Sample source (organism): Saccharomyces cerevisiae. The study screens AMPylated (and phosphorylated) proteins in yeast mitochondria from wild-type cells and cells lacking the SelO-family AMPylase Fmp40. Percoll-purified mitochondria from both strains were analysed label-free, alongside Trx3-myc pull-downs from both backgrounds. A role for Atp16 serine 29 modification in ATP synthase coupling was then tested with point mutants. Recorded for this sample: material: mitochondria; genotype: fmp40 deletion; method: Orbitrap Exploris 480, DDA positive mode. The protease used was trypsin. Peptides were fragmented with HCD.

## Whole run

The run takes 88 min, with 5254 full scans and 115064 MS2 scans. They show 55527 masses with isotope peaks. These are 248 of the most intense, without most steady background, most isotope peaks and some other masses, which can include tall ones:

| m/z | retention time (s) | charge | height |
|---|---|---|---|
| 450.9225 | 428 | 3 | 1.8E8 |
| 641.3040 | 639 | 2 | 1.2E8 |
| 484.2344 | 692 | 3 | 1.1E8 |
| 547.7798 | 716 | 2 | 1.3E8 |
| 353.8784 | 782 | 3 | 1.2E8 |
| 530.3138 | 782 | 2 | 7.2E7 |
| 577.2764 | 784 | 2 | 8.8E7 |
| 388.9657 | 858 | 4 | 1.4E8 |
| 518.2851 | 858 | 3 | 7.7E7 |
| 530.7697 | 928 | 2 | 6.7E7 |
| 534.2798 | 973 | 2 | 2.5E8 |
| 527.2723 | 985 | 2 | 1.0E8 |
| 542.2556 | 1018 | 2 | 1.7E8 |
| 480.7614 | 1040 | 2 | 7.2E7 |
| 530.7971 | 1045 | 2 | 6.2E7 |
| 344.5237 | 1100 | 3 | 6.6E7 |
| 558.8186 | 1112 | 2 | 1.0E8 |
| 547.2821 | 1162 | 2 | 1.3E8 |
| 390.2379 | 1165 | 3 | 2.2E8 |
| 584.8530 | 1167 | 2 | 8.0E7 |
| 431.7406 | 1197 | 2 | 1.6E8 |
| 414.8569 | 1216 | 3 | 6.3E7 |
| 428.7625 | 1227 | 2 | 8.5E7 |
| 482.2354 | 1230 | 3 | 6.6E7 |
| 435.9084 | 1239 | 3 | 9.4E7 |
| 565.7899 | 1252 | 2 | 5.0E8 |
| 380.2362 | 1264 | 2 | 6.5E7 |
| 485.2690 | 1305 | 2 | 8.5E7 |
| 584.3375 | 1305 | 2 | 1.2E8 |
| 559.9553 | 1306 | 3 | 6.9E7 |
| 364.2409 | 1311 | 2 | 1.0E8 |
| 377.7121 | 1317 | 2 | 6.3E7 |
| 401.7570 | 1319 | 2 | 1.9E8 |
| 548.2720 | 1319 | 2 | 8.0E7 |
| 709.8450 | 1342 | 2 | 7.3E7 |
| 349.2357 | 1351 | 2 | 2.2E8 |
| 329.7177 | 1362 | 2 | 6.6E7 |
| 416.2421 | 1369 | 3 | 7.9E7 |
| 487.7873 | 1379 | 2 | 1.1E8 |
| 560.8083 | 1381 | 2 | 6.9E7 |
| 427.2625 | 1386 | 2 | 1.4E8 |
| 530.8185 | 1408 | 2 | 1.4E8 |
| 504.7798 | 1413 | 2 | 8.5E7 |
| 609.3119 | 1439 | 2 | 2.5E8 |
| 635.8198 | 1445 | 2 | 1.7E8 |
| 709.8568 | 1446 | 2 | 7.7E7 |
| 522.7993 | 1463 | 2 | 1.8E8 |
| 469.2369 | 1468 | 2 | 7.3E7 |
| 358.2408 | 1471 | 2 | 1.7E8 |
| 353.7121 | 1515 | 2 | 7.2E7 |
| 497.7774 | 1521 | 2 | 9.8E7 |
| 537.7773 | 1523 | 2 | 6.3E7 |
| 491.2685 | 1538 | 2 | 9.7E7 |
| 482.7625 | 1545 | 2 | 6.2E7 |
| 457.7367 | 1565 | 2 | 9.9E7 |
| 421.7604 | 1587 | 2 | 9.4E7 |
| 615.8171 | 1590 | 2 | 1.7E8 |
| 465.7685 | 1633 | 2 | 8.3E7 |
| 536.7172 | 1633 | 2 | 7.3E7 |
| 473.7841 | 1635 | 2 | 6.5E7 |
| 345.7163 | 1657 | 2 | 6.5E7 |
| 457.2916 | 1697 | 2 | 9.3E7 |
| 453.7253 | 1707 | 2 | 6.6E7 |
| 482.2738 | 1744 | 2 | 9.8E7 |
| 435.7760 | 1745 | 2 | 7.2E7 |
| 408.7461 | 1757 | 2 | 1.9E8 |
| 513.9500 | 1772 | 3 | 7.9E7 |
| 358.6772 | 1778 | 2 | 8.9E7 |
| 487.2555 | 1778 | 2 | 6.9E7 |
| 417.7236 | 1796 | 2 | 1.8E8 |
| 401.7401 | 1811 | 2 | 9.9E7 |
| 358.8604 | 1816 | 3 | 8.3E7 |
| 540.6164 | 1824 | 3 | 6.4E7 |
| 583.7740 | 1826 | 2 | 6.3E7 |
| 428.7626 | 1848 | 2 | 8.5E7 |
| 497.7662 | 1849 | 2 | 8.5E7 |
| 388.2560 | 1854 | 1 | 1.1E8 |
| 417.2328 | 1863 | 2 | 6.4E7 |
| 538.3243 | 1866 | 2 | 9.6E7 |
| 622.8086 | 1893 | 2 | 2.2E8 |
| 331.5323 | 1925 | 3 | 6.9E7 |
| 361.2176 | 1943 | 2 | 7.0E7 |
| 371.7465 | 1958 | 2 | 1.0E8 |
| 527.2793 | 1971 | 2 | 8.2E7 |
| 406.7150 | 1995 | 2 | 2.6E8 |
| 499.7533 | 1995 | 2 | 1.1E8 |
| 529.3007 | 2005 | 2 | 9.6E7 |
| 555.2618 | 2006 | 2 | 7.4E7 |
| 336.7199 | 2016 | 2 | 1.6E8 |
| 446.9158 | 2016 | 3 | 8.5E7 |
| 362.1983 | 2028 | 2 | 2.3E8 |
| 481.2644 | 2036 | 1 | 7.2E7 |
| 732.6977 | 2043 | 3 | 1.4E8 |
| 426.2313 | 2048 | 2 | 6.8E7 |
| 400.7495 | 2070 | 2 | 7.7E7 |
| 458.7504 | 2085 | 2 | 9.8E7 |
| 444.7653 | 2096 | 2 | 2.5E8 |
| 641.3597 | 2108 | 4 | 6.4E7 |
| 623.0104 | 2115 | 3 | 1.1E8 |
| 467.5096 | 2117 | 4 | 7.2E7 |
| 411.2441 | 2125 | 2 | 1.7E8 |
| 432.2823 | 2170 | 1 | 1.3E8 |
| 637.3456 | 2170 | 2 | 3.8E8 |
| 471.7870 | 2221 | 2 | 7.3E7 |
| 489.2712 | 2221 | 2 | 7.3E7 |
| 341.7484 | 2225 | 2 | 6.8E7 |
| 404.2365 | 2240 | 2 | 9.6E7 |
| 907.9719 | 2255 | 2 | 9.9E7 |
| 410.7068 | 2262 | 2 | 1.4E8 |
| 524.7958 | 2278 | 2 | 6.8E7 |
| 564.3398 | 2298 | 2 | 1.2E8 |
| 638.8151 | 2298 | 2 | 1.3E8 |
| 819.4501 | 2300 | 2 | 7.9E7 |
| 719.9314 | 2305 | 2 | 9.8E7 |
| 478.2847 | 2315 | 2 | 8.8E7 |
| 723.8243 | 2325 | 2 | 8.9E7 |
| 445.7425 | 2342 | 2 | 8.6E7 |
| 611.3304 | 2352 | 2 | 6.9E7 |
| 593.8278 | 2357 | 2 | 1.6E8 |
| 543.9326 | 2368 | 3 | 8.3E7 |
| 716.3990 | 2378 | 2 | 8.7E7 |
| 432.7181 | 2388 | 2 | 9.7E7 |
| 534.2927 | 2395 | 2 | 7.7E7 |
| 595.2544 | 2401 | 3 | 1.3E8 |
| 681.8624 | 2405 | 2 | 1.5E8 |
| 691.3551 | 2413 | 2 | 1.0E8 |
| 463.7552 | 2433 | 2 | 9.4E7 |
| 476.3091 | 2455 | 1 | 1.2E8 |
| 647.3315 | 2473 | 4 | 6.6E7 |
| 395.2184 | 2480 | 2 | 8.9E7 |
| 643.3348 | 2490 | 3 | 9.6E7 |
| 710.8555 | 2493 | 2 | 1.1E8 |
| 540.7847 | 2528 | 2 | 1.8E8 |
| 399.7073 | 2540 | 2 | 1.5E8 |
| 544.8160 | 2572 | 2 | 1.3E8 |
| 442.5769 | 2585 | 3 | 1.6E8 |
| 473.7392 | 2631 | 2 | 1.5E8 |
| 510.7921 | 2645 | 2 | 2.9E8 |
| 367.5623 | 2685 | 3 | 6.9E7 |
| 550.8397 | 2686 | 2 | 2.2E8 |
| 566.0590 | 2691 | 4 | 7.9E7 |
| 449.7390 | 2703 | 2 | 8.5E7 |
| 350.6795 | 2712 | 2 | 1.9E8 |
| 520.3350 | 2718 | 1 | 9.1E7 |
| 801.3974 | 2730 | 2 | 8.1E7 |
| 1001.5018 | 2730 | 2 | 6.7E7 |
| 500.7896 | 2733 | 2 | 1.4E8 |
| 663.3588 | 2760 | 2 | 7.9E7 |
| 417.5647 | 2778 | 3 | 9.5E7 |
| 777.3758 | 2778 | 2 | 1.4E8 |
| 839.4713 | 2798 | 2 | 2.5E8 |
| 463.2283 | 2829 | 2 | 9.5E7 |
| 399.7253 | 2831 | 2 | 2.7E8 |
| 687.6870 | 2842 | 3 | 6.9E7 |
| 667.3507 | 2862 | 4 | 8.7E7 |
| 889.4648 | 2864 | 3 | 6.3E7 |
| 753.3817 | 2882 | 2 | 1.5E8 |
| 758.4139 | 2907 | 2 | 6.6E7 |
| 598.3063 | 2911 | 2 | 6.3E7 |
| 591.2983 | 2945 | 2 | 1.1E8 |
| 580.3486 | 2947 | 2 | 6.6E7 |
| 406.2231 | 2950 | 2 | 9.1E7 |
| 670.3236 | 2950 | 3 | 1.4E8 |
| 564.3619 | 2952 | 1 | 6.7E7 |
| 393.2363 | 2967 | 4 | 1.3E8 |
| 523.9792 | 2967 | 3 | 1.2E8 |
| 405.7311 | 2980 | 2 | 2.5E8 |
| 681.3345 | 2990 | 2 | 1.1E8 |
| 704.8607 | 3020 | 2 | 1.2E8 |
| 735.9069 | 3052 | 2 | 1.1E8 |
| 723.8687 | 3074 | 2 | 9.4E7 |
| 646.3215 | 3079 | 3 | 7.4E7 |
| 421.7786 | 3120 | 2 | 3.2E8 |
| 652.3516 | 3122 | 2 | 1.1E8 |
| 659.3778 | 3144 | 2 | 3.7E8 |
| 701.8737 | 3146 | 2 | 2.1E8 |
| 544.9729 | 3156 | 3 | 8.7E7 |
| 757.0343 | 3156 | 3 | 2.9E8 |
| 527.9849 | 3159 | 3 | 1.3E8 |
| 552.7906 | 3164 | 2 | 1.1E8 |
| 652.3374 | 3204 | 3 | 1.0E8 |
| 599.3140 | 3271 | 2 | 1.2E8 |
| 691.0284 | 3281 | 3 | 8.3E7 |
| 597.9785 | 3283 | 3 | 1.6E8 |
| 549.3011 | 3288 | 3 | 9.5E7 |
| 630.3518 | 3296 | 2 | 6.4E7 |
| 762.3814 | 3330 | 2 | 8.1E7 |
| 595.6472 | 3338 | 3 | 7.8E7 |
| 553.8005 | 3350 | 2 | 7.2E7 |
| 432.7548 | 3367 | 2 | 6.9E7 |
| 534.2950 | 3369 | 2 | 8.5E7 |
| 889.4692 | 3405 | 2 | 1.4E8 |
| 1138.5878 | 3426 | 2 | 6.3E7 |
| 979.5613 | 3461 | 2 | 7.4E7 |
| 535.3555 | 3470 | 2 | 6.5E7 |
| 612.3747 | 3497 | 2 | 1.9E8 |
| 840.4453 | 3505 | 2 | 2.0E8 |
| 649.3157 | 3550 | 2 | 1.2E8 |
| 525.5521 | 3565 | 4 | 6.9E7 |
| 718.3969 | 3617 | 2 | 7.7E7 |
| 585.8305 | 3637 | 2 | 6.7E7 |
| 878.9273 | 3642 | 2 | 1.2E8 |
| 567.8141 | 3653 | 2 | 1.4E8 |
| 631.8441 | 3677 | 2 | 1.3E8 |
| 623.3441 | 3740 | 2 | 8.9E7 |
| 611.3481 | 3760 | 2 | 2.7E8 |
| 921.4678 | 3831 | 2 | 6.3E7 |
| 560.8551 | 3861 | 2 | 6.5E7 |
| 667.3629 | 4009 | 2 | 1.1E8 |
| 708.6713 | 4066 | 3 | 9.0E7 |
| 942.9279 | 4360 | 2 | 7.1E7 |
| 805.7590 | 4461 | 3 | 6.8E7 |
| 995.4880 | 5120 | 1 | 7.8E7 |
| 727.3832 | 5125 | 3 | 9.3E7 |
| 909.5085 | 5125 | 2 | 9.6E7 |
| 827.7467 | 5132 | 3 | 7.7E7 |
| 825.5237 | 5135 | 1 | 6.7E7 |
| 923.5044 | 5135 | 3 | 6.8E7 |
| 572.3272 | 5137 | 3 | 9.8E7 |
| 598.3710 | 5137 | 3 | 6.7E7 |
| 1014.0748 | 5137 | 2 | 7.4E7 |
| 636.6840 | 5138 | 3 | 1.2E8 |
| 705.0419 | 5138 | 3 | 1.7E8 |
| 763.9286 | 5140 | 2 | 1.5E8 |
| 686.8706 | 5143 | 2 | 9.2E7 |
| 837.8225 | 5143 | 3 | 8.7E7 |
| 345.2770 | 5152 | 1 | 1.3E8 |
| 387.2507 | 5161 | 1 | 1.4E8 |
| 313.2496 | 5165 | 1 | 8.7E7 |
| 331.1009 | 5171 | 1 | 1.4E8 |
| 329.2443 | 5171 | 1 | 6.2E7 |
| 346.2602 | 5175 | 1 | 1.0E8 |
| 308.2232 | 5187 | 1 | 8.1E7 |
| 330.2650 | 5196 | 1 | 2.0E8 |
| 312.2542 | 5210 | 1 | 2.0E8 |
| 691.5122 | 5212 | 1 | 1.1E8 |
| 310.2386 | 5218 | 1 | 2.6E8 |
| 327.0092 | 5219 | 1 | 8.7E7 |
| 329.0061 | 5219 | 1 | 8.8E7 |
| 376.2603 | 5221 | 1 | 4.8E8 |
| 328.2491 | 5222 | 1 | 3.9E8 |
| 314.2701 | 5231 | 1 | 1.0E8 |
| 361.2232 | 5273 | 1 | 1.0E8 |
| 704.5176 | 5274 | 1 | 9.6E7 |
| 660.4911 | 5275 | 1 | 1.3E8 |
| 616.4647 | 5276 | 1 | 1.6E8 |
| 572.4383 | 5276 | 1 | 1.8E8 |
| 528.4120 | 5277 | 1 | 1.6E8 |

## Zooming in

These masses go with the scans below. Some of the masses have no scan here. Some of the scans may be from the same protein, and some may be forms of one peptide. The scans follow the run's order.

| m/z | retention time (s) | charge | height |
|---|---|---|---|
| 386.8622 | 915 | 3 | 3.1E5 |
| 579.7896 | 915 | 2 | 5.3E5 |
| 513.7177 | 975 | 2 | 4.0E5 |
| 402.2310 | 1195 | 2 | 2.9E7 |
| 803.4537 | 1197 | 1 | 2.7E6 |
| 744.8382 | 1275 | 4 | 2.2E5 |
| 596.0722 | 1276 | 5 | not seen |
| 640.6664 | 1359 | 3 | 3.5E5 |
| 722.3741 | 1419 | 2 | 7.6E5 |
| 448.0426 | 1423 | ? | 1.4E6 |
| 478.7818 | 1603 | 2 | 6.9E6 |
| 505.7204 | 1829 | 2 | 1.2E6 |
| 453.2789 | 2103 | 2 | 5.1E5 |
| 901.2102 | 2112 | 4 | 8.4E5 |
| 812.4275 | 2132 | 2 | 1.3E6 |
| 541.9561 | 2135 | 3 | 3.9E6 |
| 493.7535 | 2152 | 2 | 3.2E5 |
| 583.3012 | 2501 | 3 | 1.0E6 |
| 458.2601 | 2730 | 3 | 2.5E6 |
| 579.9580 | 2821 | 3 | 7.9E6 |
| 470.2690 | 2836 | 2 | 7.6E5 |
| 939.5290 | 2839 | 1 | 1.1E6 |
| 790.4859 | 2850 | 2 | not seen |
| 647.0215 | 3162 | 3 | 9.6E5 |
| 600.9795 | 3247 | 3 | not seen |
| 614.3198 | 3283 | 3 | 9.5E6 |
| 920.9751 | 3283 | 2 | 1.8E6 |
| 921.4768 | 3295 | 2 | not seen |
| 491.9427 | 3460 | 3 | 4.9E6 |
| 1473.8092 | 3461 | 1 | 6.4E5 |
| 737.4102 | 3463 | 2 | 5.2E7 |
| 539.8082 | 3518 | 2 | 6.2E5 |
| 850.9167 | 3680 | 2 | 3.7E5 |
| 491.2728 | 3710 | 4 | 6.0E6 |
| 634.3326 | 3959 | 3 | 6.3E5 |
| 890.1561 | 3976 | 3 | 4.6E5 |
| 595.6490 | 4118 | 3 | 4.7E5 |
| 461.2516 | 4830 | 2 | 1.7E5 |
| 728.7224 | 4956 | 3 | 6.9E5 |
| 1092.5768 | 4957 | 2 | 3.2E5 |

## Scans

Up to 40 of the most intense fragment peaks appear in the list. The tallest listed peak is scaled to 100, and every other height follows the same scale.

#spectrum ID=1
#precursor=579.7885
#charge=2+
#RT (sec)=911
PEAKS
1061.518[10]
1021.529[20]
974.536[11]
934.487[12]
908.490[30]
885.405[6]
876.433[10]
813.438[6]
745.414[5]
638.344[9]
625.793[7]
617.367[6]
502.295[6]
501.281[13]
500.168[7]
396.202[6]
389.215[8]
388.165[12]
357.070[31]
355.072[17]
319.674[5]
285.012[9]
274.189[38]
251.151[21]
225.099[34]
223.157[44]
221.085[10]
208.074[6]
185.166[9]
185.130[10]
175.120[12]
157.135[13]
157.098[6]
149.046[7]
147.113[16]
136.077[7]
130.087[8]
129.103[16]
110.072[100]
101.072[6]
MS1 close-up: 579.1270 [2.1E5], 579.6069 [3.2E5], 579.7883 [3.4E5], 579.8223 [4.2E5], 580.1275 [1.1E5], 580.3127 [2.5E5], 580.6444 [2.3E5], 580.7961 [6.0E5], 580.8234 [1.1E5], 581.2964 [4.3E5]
Top hit: HSQGNFVDVR, 90%
Matched peaks: 101.072 imm Q, 110.072 imm H, 175.120 y1, 225.099 b2, 274.189 y2, 389.215 y3, 934.487 y8

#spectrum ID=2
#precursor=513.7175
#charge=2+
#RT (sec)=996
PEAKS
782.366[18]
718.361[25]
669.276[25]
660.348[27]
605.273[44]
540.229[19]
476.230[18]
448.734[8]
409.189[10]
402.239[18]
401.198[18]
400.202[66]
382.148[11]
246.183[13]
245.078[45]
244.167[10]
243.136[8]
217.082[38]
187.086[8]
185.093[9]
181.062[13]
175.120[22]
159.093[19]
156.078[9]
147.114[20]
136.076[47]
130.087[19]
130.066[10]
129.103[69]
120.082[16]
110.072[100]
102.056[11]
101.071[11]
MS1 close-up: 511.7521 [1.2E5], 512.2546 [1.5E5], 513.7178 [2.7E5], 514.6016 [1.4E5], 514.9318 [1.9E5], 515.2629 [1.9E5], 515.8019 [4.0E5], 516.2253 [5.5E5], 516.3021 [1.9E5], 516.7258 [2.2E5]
Top hit: DEIEMSM(+15.99)R, 90%; alternatively DEIEM(+15.99)SMR, 10%
Same sequence; the site is what is uncertain.
Matched peaks for the leading candidate: 102.056 imm E, 175.120 y1, 217.082 a2, 245.078 b2, 409.189 y3, 476.230 y4-CH4SO, 540.229 y4, 605.273 y5-CH4SO, 669.276 y5, 718.361 y6-CH4SO, 782.366 y6

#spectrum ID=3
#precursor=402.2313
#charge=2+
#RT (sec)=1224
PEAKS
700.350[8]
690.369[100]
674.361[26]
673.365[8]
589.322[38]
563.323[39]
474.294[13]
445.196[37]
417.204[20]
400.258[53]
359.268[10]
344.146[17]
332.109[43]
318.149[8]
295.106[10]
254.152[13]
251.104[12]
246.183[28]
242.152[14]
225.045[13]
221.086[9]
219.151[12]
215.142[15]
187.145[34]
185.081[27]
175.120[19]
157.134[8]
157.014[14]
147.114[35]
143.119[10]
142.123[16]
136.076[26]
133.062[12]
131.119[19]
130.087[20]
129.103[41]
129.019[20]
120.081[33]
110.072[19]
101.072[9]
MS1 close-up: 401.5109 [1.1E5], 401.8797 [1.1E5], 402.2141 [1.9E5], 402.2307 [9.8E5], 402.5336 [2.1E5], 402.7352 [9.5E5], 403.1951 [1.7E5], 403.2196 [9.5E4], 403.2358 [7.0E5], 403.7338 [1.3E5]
Top hit: ITDDLVK, 99%
Matched peaks: 129.103 y1-H2O, 130.087 y1-NH3, 147.114 y1, 187.145 a2, 215.142 b2, 246.183 y2, 332.109 int TDD, 344.146 int DDL, 359.268 y3, 445.196 b4, 474.294 y4, 589.322 y5, 690.369 y6

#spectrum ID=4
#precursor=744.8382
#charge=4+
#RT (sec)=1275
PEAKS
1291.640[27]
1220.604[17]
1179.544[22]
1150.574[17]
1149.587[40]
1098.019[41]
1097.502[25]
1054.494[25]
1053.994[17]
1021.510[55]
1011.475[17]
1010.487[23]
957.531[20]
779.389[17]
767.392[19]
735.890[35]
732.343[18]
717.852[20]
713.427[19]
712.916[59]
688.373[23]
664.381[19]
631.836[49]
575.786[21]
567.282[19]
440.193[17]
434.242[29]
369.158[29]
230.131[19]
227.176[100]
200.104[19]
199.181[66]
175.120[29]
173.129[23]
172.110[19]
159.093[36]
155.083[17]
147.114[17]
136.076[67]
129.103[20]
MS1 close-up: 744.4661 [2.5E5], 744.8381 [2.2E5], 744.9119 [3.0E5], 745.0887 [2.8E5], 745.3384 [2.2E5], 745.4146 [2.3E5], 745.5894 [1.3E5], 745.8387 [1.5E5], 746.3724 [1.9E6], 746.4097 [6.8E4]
Top hit: QAWAYYSSGANDEVTHRENHNAYHR, 60%
Matched peaks: 136.076 imm Y, 159.093 imm W, 172.110 a2, 175.120 y1, 200.104 b2, 369.158 b3-NH3, 440.193 b4-NH3, 717.852 y11++, 767.392 y12++, 1010.487 y17++, 1053.994 y18++, 1054.494 y18++ M+1, 1097.502 y19++, 1179.544 y9-NH3

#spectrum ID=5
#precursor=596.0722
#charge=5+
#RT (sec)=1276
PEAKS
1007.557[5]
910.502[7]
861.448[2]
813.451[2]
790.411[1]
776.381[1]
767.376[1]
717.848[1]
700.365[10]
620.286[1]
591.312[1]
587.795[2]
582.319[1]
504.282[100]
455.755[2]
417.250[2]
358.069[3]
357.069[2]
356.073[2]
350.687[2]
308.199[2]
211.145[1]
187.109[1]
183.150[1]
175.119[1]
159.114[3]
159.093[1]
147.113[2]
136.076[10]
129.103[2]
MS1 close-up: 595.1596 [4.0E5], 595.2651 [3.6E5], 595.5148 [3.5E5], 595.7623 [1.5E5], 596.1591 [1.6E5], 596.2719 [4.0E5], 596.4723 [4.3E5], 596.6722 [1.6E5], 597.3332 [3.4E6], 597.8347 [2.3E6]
Top hit: QAWAYYSSGANDEVTHRENHNAYHR, 60%
Matched peaks: 136.076 imm Y, 159.093 imm W, 175.119 y1, 620.286 b5, 717.848 y11++, 767.376 y12++

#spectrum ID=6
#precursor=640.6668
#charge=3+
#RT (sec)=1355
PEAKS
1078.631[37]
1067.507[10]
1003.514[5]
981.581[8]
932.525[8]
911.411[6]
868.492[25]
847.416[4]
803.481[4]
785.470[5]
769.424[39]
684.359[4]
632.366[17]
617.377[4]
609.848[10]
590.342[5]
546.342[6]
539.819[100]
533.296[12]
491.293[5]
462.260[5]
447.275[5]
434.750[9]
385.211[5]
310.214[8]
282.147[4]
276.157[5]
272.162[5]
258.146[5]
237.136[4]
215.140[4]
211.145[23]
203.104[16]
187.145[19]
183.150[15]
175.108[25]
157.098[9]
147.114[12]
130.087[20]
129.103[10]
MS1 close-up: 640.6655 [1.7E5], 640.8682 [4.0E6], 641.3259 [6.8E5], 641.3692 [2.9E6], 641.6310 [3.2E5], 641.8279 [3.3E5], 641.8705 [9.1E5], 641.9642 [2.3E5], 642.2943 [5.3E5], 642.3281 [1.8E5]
Top hit: RANNEFVVTNM(+15.99)PLDKR, 55%; alternatively STLSNSKEFVEFFKEK, 15%
More than one sequence is compatible with the scan.
Matched peaks for the leading candidate: no assignments

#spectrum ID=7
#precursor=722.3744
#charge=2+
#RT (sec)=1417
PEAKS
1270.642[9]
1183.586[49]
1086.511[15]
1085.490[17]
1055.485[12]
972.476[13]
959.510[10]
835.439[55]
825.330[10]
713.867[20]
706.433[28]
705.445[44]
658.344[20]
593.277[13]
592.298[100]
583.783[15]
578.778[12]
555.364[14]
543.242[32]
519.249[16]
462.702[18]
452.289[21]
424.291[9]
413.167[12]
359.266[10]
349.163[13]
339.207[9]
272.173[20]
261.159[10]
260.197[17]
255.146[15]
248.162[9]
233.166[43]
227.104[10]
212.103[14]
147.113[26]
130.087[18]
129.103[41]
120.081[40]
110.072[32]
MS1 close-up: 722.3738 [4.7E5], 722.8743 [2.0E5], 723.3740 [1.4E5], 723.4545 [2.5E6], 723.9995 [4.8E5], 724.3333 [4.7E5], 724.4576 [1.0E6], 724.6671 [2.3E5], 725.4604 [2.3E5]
Top hit: FLPNHPGGQDVIK plus a sodium ion in place of a proton (+21.982 Da), site not determined, 90%
Matched peaks: 110.072 imm H, 120.081 imm F, 129.103 y1-H2O, 130.087 y1-NH3, 147.113 y1, 212.103 int PN, 233.166 a2, 260.197 y2, 261.159 b2, 349.163 int PNH, 359.266 y3, 543.242 b10++, 583.783 y11-NH3++, 592.298 y11++, 713.867 prec-NH3++, 835.439 y8, 972.476 y9, 1085.490 b10, 1086.511 y10, 1183.586 y11

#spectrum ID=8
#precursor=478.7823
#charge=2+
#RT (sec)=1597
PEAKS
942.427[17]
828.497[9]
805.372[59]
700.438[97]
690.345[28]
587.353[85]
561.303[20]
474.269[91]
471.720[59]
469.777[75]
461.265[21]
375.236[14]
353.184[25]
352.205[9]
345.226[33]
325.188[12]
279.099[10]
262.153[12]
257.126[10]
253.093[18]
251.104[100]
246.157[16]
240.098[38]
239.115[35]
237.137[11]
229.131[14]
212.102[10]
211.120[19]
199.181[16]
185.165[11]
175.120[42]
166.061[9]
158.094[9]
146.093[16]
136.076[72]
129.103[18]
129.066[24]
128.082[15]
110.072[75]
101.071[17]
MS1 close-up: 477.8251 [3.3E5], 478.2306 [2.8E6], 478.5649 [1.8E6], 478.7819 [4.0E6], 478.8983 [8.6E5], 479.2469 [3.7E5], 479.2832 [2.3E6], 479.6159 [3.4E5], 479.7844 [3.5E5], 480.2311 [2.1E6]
Top hit: QQLIEVAR, 99%
Matched peaks: 101.071 a1, 158.094 y1-NH3, 175.120 y1, 229.131 a2, 239.115 b2-H2O, 240.098 b2-NH3, 246.157 y2, 257.126 b2, 345.226 y3, 353.184 b3-NH3, 469.777 prec-H2O++, 474.269 y4, 587.353 y5, 700.438 y6, 828.497 y7
Likely also present: DYLVHDEGEISR (3+), giving 262.153 y2, 279.099 b2, 375.236 y3, 561.303 y5, 690.345 y6, 805.372 y7, 942.427 y8

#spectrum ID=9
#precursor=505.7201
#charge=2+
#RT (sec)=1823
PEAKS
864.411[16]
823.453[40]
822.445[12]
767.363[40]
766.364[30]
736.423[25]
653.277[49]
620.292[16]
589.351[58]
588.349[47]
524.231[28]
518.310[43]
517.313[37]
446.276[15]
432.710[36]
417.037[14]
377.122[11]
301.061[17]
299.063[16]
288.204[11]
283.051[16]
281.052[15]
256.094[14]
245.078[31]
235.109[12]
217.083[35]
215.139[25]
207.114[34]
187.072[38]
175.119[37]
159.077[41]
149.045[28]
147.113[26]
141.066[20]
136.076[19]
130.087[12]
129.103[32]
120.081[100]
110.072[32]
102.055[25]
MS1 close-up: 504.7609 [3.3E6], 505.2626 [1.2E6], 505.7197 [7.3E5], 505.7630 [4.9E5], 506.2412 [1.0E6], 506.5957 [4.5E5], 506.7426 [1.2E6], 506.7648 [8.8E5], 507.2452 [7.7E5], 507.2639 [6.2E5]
Against scan 2, this peptide measures about 15.99 Da lighter. The peaks in common include that scan's b2 and y1. Moved by the same mass: that scan's y4 to 524.231, y5 to 653.277, y6 to 766.364.
Top hit: DEIEMSMR, 99%
Matched peaks: 102.055 imm E, 175.119 y1, 217.083 a2, 245.078 b2, 524.231 y4, 653.277 y5, 766.364 y6

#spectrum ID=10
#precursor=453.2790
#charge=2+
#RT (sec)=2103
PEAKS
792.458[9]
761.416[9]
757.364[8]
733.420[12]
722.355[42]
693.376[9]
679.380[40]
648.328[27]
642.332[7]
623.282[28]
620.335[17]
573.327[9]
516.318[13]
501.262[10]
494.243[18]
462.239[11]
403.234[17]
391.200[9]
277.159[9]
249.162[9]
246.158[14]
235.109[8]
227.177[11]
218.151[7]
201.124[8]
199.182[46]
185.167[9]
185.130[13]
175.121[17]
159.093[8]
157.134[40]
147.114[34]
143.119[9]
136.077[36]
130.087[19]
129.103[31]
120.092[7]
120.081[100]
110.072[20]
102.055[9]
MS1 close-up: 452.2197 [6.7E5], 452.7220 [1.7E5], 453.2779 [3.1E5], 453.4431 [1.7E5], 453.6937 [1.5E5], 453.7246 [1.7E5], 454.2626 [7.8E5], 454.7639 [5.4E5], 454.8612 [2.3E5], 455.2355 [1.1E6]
Top hit: LLYINAAK, 99%
Matched peaks: 129.103 y1-H2O, 130.087 y1-NH3, 136.077 imm Y, 147.114 y1, 199.182 a2, 201.124 y2-NH3, 218.151 y2, 227.177 b2, 391.200 int YIN, 403.234 y4, 462.239 int YINA, 516.318 y5, 679.380 y6

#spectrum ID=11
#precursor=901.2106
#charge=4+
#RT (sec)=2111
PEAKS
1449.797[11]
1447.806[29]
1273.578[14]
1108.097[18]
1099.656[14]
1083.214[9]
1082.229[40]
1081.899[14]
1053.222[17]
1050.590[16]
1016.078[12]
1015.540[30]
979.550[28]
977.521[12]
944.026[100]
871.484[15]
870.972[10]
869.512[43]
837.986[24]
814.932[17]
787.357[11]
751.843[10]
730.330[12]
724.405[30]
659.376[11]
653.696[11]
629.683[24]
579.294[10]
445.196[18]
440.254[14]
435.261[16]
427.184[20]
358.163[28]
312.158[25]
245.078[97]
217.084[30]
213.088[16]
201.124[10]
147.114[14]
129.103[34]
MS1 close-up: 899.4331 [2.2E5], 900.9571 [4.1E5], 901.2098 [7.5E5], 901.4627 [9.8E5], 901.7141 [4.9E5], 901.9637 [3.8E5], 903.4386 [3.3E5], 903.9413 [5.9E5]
Top hit: DELSLDDQDKNIDAAAPDVKPHDTKPIGEAAAIK with an M+1 precursor, 60%; alternatively DELSLDDQDKN(+0.98)IDAAAPDVKPHDTKPIGEAAAIK, 25%; alternatively DELSLDDQ(+0.98)DKNIDAAAPDVKPHDTKPIGEAAAIK, 5%
The 1 Da shift has two readings: isotope or deamidation.
Matched peaks for the leading candidate: 129.103 y1-H2O, 147.114 y1, 201.124 int LS, 213.088 int PD, 217.084 a2, 245.078 b2, 312.158 int PDV, 358.163 b3, 427.184 b4-H2O, 435.261 y9++, 440.254 int PDVK, 445.196 b4, 579.294 int PHDTK, 629.683 y18+++, 659.376 y7, 724.405 y14++, 837.986 y16++, 869.512 y9, 944.026 y18++, 979.550 y19++, 1050.590 y21++, 1081.899 y31+++, 1082.229 y31+++ M+1, 1108.097 y22++, 1273.578 b11, 1447.806 y14

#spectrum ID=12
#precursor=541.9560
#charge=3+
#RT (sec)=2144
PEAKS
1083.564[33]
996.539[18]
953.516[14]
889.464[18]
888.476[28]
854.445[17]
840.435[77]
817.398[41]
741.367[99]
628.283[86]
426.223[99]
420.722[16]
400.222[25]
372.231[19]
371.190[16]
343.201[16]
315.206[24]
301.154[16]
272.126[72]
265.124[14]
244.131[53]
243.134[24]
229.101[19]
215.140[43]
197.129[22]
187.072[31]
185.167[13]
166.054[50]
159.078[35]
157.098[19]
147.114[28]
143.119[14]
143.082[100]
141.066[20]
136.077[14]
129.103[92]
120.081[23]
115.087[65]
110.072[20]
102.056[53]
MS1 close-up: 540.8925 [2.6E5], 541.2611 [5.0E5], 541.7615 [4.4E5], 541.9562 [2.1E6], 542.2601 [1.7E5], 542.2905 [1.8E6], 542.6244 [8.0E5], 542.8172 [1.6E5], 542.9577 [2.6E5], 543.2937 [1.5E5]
Top hit: AAEIGVSGVVLSN(+0.98)HGGR, 98%
Matched peaks: 102.056 imm E, 110.072 imm H, 115.087 a2, 129.103 int GV-CO, 143.082 b2, 157.098 int GV, 215.140 int EI-CO, 243.134 int EI, 244.131 a3, 272.126 b3, 301.154 int GVSG, 343.201 int VSGV, 371.190 y7++, 420.722 y8++, 426.223 y4, 628.283 y6, 741.367 y7, 840.435 y8, 1083.564 y11

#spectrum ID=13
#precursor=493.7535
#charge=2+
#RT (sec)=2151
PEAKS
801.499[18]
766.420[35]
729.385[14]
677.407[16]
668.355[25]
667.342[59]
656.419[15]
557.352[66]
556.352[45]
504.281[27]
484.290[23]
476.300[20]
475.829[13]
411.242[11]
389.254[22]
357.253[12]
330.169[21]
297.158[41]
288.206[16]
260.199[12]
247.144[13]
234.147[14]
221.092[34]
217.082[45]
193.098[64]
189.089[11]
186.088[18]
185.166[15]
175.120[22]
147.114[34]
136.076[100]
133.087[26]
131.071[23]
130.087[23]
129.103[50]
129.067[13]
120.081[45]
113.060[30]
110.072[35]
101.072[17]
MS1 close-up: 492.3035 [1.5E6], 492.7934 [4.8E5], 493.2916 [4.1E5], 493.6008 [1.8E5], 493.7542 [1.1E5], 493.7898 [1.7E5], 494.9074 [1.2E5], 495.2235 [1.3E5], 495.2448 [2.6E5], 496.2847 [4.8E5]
Top hit: GYVYDLTR, 99%
Matched peaks: 136.076 imm Y, 175.120 y1, 193.098 a2, 221.092 b2, 330.169 int DLT, 389.254 y3, 504.281 y4, 667.342 y5, 766.420 y6

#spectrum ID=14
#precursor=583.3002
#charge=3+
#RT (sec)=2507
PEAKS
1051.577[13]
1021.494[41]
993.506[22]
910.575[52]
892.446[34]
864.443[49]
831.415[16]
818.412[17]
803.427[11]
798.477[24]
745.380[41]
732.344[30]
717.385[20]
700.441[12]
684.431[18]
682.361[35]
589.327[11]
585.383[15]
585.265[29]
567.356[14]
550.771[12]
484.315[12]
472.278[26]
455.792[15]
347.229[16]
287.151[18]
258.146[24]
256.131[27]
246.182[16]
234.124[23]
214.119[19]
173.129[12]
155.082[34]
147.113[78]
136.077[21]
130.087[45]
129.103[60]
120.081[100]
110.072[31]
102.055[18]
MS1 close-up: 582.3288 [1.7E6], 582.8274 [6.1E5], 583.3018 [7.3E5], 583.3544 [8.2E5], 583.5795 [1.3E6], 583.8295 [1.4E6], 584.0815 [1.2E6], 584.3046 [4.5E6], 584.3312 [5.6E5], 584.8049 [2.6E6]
Top hit: RANNEFVVTNMPLDK, 90%
Matched peaks: 102.055 imm E, 120.081 imm F, 129.103 y1-H2O, 130.087 y1-NH3, 147.113 y1, 472.278 y4, 732.344 b6, 818.412 y7, 831.415 b7

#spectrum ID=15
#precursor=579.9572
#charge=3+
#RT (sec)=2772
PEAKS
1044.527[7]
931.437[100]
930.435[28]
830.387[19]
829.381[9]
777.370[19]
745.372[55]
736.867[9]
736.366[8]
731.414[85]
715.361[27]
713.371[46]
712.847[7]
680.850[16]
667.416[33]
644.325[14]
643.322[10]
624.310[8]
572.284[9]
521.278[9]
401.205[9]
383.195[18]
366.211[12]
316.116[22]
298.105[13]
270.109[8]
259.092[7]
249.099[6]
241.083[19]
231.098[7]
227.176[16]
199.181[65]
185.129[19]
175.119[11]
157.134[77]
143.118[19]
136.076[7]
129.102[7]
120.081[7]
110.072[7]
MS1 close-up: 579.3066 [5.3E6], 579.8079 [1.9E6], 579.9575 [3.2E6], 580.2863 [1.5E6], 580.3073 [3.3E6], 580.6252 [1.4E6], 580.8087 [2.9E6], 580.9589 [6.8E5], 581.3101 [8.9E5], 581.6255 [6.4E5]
Top hit: AIEILRDEIEM(+15.99)SM(+15.99)R, 60%
Matched peaks: 157.134 a2, 175.119 y1, 185.129 b2, 680.850 y11-CH4SO++, 712.847 y11++, 745.372 y12-CH4SO++, 777.370 y12++

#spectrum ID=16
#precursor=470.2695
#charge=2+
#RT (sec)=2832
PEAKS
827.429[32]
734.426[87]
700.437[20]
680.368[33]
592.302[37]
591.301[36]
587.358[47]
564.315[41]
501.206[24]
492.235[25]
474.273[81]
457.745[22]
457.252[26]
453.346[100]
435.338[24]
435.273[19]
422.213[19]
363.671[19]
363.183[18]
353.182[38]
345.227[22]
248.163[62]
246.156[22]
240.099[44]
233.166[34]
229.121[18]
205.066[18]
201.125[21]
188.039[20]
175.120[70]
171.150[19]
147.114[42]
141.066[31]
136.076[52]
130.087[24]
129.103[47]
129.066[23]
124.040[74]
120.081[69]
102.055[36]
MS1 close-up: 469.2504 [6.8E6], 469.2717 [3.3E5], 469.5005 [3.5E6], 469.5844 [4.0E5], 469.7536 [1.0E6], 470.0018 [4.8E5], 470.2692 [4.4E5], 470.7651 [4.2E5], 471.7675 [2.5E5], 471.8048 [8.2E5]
Against scan 8, the neutral mass is about 17.03 Da lighter. Shared peaks include that scan's y1, y2, y3, y4, y5 and y6. Moved by the same mass: that scan's b2 to 240.099.
Top hit: (-17.03)-QQLIEVAR, 99%
Matched peaks: 102.055 imm E, 175.120 y1, 229.121 y4-NH3++, 240.099 b2, 246.156 y2, 345.227 y3, 353.182 b3, 474.273 y4, 587.358 y5, 700.437 y6

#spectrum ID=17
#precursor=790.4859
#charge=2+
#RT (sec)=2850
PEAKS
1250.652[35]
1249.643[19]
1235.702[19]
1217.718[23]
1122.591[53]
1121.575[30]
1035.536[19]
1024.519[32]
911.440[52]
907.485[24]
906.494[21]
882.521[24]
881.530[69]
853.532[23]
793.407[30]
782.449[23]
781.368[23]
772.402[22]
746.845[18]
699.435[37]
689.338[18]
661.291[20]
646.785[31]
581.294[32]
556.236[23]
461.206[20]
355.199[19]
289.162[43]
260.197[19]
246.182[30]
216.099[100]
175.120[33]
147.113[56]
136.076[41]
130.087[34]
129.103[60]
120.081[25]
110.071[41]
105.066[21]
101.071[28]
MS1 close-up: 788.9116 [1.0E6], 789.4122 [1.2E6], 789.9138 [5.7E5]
Top hit: GRDVLIQVPVGTVVK, 90%
Matched peaks: 101.071 imm Q, 129.103 y1-H2O, 130.087 y1-NH3, 147.113 y1, 246.182 y2, 355.199 int PVGT, 699.435 y7, 782.449 b7, 881.530 b8, 1217.718 b12-H2O, 1235.702 b12

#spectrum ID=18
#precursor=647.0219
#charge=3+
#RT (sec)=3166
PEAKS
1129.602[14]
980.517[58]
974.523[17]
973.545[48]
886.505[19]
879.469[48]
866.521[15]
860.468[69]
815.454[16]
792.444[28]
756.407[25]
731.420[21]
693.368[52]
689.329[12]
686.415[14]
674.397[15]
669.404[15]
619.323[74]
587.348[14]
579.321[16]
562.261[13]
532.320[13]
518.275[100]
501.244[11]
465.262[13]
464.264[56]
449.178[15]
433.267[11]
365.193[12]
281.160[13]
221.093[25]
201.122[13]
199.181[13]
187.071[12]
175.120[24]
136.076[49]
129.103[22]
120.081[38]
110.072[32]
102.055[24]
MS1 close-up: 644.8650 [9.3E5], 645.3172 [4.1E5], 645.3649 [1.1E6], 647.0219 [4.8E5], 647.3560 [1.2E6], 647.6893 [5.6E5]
Top hit: HINVPLGEVTSVNYLQR, 99%
Matched peaks: 102.055 imm E, 110.072 imm H, 136.076 imm Y, 175.120 y1, 187.071 int GE, 201.122 int VT, 281.160 b5++, 365.193 b3, 464.264 b4, 579.321 y4, 674.397 b6, 693.368 y5, 731.420 b7, 792.444 y6, 860.468 b8, 879.469 y7, 980.517 y8, 1129.602 b11-H2O

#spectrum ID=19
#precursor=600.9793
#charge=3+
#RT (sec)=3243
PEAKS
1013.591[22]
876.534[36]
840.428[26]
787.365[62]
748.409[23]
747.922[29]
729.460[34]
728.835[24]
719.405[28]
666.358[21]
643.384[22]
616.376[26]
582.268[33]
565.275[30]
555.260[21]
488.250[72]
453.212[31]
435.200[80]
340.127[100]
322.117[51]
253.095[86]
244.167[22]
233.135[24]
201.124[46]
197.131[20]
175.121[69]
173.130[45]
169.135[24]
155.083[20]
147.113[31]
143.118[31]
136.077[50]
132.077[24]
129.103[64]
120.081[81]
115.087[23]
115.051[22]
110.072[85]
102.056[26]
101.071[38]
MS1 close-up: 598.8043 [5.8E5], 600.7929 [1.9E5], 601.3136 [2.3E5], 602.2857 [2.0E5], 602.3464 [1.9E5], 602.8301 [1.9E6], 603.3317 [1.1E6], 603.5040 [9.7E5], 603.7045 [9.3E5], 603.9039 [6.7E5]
Top hit: GGQGGLGNM(+15.99)HFLTNLIR, 90%
Matched peaks: 101.071 imm Q, 110.072 imm H, 115.051 b2, 120.081 imm F, 175.121 y1, 340.127 b5-NH3, 453.212 b6-NH3, 616.376 y5, 666.358 y11++, 729.460 y6, 876.534 y7, 1013.591 y8

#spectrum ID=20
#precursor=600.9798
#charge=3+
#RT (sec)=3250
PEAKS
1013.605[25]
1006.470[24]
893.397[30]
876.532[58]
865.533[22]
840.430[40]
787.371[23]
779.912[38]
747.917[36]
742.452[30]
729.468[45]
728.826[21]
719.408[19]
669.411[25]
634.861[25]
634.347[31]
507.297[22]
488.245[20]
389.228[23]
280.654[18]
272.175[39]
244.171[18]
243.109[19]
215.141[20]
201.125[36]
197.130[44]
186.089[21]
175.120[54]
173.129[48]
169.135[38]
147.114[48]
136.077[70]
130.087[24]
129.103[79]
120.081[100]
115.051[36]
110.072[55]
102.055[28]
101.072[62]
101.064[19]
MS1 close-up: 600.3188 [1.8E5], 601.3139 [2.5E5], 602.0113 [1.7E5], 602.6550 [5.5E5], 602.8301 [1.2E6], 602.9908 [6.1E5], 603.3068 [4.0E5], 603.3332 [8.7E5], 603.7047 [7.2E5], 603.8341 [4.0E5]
The same precursor as scan 19 and at about the same time. Shared peaks include scan 19's b2, y1, y6, y7 and y8.
Top hit: GGQGGLGNM(+15.99)HFLTNLIR, 90%
Matched peaks: 101.072 imm Q, 110.072 imm H, 115.051 b2, 120.081 imm F, 175.120 y1, 243.109 b3, 507.297 y8++, 729.468 y6, 747.917 y14-CH4SO++, 779.912 y14++, 876.532 y7, 1013.605 y8

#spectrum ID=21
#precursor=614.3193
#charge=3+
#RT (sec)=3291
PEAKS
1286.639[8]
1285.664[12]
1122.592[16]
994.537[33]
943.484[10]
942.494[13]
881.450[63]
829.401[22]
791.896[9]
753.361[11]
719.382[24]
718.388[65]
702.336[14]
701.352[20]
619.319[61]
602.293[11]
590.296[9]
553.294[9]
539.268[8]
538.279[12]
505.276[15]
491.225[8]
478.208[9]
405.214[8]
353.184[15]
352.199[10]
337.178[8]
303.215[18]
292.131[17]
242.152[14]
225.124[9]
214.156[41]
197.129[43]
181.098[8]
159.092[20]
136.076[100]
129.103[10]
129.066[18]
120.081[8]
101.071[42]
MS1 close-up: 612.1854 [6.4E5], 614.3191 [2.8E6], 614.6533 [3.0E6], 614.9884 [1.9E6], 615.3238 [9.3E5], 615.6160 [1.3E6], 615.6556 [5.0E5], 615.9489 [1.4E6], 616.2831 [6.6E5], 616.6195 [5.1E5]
Top hit: QIQWYQLYVNSDRK, 99%
Matched peaks: 101.071 a1, 129.103 y1-H2O, 136.076 imm Y, 159.092 imm W, 214.156 a2, 225.124 b2-NH3, 242.152 b2, 292.131 int YQ, 303.215 y2, 352.199 b3-H2O, 353.184 b3-NH3, 405.214 int YQL, 478.208 int QWY, 505.276 y4, 538.279 b4-H2O, 539.268 b4-NH3, 553.294 y9-NH3++, 602.293 y5-NH3, 619.319 y5, 718.388 y6, 791.896 y12-NH3++, 829.401 b6-H2O, 881.450 y7, 942.494 b7-H2O, 994.537 y8, 1122.592 y9, 1285.664 y10

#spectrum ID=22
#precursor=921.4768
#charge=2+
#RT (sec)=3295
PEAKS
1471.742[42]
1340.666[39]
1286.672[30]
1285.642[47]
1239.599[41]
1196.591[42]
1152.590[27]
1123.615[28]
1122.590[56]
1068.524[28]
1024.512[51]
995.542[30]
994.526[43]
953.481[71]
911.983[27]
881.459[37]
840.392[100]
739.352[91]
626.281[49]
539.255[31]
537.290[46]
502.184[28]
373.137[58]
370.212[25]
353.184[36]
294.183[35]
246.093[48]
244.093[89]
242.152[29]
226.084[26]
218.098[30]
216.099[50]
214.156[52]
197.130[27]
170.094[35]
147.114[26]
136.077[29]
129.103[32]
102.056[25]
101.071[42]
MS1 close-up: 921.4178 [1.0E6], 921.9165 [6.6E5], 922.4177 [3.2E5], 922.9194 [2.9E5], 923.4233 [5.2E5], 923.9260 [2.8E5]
Top hit: QIQWYQLYVNSDRK with an M+1 precursor, 99%
Matched peaks: 101.071 a1, 129.103 y1-H2O, 136.077 imm Y, 147.114 y1, 214.156 a2, 242.152 b2, 353.184 b3-NH3, 370.212 b3, 539.255 b4-NH3, 881.459 y7, 911.983 prec-H2O++, 994.526 y8, 1122.590 y9, 1285.642 y10, 1471.742 y11

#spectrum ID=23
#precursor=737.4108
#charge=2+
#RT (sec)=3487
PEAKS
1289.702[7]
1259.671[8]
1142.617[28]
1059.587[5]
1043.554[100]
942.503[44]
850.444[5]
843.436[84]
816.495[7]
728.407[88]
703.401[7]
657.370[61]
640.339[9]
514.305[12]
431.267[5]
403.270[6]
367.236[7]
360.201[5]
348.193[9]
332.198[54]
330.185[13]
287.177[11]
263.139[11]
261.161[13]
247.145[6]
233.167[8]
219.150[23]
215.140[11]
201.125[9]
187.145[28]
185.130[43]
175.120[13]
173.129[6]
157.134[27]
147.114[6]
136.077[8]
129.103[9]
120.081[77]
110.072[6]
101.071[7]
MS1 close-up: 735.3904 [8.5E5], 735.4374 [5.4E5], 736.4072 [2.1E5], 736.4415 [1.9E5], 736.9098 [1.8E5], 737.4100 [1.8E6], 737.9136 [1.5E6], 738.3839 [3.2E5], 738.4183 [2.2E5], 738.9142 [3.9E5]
Top hit: ALFVTVDAPSLGQR, 99%
Matched peaks: 101.071 imm Q, 120.081 imm F, 157.134 a2, 173.129 int VT-CO, 175.120 y1, 185.130 b2, 201.125 int VT, 219.150 int FV-CO, 233.167 int LF-CO, 247.145 int FV, 261.161 int LF, 330.185 int FVT-H2O, 332.198 b3, 348.193 int FVT, 360.201 y3, 403.270 a4, 431.267 b4, 514.305 b5-H2O, 640.339 y6-NH3, 657.370 y6, 728.407 y7, 843.436 y8, 942.503 y9, 1043.554 y10, 1142.617 y11, 1289.702 y12

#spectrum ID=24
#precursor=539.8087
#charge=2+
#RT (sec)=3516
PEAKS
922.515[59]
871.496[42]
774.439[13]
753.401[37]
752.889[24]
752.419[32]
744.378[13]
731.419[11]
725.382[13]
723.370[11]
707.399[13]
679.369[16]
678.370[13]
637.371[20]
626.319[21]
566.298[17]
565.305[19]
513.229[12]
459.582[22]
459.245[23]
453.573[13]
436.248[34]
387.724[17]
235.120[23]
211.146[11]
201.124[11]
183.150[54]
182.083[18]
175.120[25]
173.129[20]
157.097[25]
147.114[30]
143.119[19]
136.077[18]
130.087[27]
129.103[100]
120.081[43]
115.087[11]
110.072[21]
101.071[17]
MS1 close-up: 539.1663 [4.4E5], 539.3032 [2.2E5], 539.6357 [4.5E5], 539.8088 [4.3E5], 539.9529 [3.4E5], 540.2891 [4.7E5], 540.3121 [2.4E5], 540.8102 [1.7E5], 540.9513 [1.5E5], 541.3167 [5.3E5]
Top hit: GVGLGRPFLY, 30%
Matched peaks: 120.081 imm F, 129.103 a2, 136.077 imm Y, 157.097 b2, 182.083 y1, 637.371 b7, 678.370 y5-NH3, 752.419 y6, 922.515 y8

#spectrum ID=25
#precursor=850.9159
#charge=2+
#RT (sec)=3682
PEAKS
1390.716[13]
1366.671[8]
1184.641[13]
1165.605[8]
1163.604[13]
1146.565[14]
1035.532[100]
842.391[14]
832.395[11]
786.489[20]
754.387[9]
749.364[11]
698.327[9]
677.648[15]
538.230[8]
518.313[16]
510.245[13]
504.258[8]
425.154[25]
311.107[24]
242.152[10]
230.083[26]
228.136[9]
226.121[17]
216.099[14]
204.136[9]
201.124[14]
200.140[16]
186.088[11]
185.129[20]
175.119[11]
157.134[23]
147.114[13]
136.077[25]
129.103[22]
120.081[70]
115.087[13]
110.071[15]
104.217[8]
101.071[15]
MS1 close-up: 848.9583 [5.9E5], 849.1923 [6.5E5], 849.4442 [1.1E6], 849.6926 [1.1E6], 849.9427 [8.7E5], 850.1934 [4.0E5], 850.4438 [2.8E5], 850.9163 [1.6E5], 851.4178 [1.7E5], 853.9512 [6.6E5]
Top hit: YM(+15.99)NLQPFGTDVMLR, 90%
Matched peaks: 101.071 imm Q, 120.081 imm F, 136.077 imm Y, 175.119 y1, 200.140 int NL-CO, 226.121 int QP, 228.136 int NL, 242.152 int LQ, 311.107 b2, 425.154 b3, 518.313 y4, 538.230 b4, 842.391 prec-NH3++, 1035.532 y9, 1146.565 y10-NH3, 1390.716 y12

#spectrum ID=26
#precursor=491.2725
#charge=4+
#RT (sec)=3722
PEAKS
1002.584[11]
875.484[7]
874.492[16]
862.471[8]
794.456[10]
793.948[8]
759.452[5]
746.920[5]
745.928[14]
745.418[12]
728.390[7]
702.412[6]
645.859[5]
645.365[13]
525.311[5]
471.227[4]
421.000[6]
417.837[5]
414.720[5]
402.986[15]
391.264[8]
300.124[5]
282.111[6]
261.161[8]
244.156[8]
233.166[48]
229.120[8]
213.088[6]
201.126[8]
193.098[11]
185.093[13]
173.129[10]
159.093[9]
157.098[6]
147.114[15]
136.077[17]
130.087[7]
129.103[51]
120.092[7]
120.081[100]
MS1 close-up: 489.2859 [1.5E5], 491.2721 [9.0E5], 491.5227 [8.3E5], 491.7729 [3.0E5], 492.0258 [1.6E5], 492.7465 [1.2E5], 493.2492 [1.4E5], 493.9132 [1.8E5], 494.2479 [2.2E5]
Top hit: FIDPSLTWKDIEELKK, 99%
Matched peaks: 120.081 imm F, 129.103 y1-H2O, 130.087 y1-NH3, 147.114 y1, 157.098 int PS-CO, 159.093 imm W, 173.129 int SL-CO, 185.093 int PS, 201.126 int SL, 213.088 int DP, 229.120 int ID, 233.166 a2, 261.161 b2, 645.365 y10++, 745.418 y12++, 759.452 y6, 793.948 y13++, 794.456 y13++ M+1, 874.492 y7, 1002.584 y8

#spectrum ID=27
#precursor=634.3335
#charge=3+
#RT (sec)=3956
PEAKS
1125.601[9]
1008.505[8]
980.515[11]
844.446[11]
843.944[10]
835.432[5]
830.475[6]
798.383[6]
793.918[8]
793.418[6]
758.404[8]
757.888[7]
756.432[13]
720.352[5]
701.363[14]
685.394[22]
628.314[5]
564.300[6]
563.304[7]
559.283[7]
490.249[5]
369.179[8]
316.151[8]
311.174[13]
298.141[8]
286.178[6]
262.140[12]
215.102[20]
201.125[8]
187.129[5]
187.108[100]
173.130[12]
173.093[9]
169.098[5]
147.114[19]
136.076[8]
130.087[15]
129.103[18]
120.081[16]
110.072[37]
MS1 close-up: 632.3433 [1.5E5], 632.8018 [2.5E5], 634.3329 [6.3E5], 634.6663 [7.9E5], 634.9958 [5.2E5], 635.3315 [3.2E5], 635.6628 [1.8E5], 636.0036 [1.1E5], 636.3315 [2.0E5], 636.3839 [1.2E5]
Top hit: unknown

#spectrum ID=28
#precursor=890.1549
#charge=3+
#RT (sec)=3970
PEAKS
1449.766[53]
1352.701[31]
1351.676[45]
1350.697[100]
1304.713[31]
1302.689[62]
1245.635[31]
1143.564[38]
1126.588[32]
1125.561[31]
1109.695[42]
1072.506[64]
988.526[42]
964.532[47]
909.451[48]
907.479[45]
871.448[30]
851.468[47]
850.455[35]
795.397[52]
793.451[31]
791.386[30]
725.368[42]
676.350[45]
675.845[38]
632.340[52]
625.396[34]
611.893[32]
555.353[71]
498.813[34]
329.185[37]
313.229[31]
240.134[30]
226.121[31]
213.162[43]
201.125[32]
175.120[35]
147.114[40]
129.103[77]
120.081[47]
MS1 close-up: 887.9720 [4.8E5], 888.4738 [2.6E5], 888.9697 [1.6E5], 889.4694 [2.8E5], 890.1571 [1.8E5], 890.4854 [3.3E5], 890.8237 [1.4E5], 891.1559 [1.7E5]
Top hit: LKDKIPSTLLIMATAYNYGNVQSK, 90%
Matched peaks: 129.103 y1-H2O, 147.114 y1, 498.813 b9++, 555.353 b10++, 611.893 b11++, 625.396 int PSTLLI, 632.340 y6, 795.397 y7, 909.451 y8, 1072.506 y9, 1109.695 b10, 1125.561 y10-H2O, 1143.564 y10

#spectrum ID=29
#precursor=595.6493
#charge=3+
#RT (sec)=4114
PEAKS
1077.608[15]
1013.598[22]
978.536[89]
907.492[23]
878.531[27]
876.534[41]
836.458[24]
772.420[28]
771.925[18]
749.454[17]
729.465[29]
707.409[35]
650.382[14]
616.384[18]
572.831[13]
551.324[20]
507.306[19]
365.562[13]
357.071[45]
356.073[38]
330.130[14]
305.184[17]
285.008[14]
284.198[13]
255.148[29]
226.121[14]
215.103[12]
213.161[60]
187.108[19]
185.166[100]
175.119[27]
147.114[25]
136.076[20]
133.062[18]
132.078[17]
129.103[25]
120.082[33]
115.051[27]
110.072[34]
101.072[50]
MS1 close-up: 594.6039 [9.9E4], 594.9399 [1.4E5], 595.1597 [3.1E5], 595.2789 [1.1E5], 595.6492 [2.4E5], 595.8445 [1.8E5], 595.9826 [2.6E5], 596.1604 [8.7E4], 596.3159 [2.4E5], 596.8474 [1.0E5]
Against scan 19, this peptide measures about 15.99 Da lighter. Shared peaks include that scan's b2, y1, y5, y6, y7 and y8.
Top hit: GGQGGLGNMHFLTNLIR, 90%
Matched peaks: 101.072 imm Q, 110.072 imm H, 115.051 b2, 120.082 imm F, 175.119 y1, 507.306 y8++, 572.831 y9++, 616.384 y5, 729.465 y6, 771.925 y14++, 772.420 y14++ M+1, 876.534 y7, 1013.598 y8

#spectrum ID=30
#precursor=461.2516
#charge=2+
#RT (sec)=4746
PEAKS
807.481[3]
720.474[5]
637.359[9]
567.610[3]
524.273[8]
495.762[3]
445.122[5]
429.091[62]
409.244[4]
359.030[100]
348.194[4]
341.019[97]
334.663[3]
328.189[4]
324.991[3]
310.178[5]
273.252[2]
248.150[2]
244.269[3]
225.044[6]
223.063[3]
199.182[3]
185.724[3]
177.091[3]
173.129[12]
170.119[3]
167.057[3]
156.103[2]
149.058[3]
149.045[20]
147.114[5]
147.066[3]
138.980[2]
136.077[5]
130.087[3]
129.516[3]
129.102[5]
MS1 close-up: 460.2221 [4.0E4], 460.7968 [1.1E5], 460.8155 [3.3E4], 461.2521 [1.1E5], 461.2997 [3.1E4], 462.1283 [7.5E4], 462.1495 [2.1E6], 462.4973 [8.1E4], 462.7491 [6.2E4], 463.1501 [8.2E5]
Top hit: (+42.01)-IELDYVK, 90%
Matched peaks: 129.102 y1-H2O, 130.087 y1-NH3, 136.077 imm Y, 147.114 y1, 156.103 b1, 310.178 y5-H2O++, 409.244 y3, 524.273 y4, 637.359 y5

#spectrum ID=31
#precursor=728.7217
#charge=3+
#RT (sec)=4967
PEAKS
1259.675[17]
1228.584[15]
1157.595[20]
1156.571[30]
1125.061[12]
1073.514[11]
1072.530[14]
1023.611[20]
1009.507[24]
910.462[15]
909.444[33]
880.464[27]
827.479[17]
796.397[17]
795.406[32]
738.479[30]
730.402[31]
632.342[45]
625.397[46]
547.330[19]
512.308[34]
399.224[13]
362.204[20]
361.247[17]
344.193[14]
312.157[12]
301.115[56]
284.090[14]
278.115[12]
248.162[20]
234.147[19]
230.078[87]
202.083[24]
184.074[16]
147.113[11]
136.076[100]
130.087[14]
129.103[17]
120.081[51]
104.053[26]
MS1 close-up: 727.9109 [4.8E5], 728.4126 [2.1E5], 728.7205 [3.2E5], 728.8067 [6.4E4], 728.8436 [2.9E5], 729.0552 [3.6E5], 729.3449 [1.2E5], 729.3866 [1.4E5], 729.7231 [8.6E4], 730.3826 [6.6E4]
Compared with scan 28, the neutral mass is about 484.30 Da lighter. The peaks in common include that scan's y1, y6, y7 and y8. Shifted by that mass: that scan's b10 to 625.397 (b6 here).
Top hit: IPSTLLIMATAYNYGNVQSK, 99%
Matched peaks: 104.053 imm M, 129.103 y1-H2O, 130.087 y1-NH3, 136.076 imm Y, 147.113 y1, 234.147 y2, 278.115 int YN, 344.193 y3-H2O, 362.204 y3, 399.224 b4, 512.308 b5, 625.397 b6, 632.342 y6, 738.479 b7, 795.406 y7, 909.444 y8, 1023.611 b10-H2O
Likely also present: NDAFEDFAWLTK (2+), giving 230.078 b2, 248.162 y2, 301.115 b3, 361.247 y3, 880.464 y7, 1009.507 y8, 1156.571 y9

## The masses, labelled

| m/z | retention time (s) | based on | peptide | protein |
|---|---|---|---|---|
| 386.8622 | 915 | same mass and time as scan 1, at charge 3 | HSQGNFVDVR | MTG2 |
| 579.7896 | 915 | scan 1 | HSQGNFVDVR | MTG2 |
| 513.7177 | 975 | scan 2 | DEIEMSM(+15.99)R (site uncertain) | CYB2 |
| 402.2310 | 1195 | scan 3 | ITDDLVK | CYB2 |
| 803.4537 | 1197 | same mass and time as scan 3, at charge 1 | ITDDLVK | CYB2 |
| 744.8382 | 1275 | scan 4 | QAWAYYSSGANDEVTHRENHNAYHR (uncertain) | CYB2, if the peptide is right |
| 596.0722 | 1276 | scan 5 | QAWAYYSSGANDEVTHRENHNAYHR (uncertain) | CYB2, if the peptide is right |
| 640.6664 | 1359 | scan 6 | RANNEFVVTNM(+15.99)PLDKR (uncertain) | YBL059W, if the peptide is right |
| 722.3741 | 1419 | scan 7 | FLPNHPGGQDVIK + a sodium ion in place of a proton (+21.982 Da) (site open) | CYB2 |
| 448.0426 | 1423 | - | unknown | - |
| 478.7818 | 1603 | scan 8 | QQLIEVAR | YLH47 |
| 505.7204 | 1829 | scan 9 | DEIEMSMR | CYB2 |
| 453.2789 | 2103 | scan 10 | LLYINAAK | CBP1 |
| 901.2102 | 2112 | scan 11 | DELSLDDQDKNIDAAAPDVKPHDTKPIGEAAAIK with an M+1 precursor (uncertain) | YLH47 |
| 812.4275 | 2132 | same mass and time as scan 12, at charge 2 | AAEIGVSGVVLSN(+0.98)HGGR | CYB2 |
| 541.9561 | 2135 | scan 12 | AAEIGVSGVVLSN(+0.98)HGGR | CYB2 |
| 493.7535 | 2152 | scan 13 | GYVYDLTR | CYB2 |
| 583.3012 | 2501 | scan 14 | RANNEFVVTNMPLDK | YBL059W |
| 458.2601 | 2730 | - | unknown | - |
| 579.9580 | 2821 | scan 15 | AIEILRDEIEM(+15.99)SM(+15.99)R (uncertain) | CYB2, if the peptide is right |
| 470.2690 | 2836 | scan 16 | (-17.03)-QQLIEVAR | YLH47 |
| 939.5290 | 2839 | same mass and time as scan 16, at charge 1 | (-17.03)-QQLIEVAR | YLH47 |
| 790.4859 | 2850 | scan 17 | GRDVLIQVPVGTVVK | MTG2 |
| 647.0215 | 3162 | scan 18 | HINVPLGEVTSVNYLQR | MTG2 |
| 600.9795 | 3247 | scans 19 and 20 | GGQGGLGNM(+15.99)HFLTNLIR | MTG2 |
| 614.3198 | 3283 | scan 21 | QIQWYQLYVNSDRK | CYB2 |
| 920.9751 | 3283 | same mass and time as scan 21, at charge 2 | QIQWYQLYVNSDRK | CYB2 |
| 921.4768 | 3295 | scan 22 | QIQWYQLYVNSDRK with an M+1 precursor | CYB2 |
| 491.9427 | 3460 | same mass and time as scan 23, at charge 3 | ALFVTVDAPSLGQR | CYB2 |
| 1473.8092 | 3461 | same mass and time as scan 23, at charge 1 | ALFVTVDAPSLGQR | CYB2 |
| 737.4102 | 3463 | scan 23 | ALFVTVDAPSLGQR | CYB2 |
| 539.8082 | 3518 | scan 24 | GVGLGRPFLY (only a guess) | CYB2, if the peptide is right |
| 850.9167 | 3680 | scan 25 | YM(+15.99)NLQPFGTDVMLR | YLH47 |
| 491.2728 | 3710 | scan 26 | FIDPSLTWKDIEELKK | CYB2 |
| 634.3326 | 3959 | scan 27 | unknown | - |
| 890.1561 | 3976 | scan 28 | LKDKIPSTLLIMATAYNYGNVQSK | YLH47 |
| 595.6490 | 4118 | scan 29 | GGQGGLGNMHFLTNLIR | MTG2 |
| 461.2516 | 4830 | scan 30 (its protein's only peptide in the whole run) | (+42.01)-IELDYVK | YPL062W (rests on one peptide) |
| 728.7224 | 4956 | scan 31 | IPSTLLIMATAYNYGNVQSK | YLH47 |
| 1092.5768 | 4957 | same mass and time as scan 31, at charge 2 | IPSTLLIMATAYNYGNVQSK | YLH47 |

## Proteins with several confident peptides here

- Scans 1, 17, 18, 19, 20 and 29: 4 peptides of GTPase MTG2, mitochondrial (MTG2, P38860). These scans cover residues 64-80, 86-95, 169-183 and 300-316 of its 518 residues.
- Scans 2, 3, 7, 9, 12, 13, 21, 22, 23 and 26: 8 peptides of L-lactate dehydrogenase (cytochrome) (CYB2, P00175). These scans cover residues 111-131, 327-347, 356-369, 405-420, 440-456 and 536-543 of its 591 residues. Scans 4, 5, 15 and 24 may belong here too.
- Scans 8, 11, 16, 25, 28 and 31: 5 peptides of LETM1 domain-containing protein YLH47, mitochondrial (YLH47, Q06493). These scans cover residues 229-236, 258-271, 332-355 and 419-452 of its 454 residues.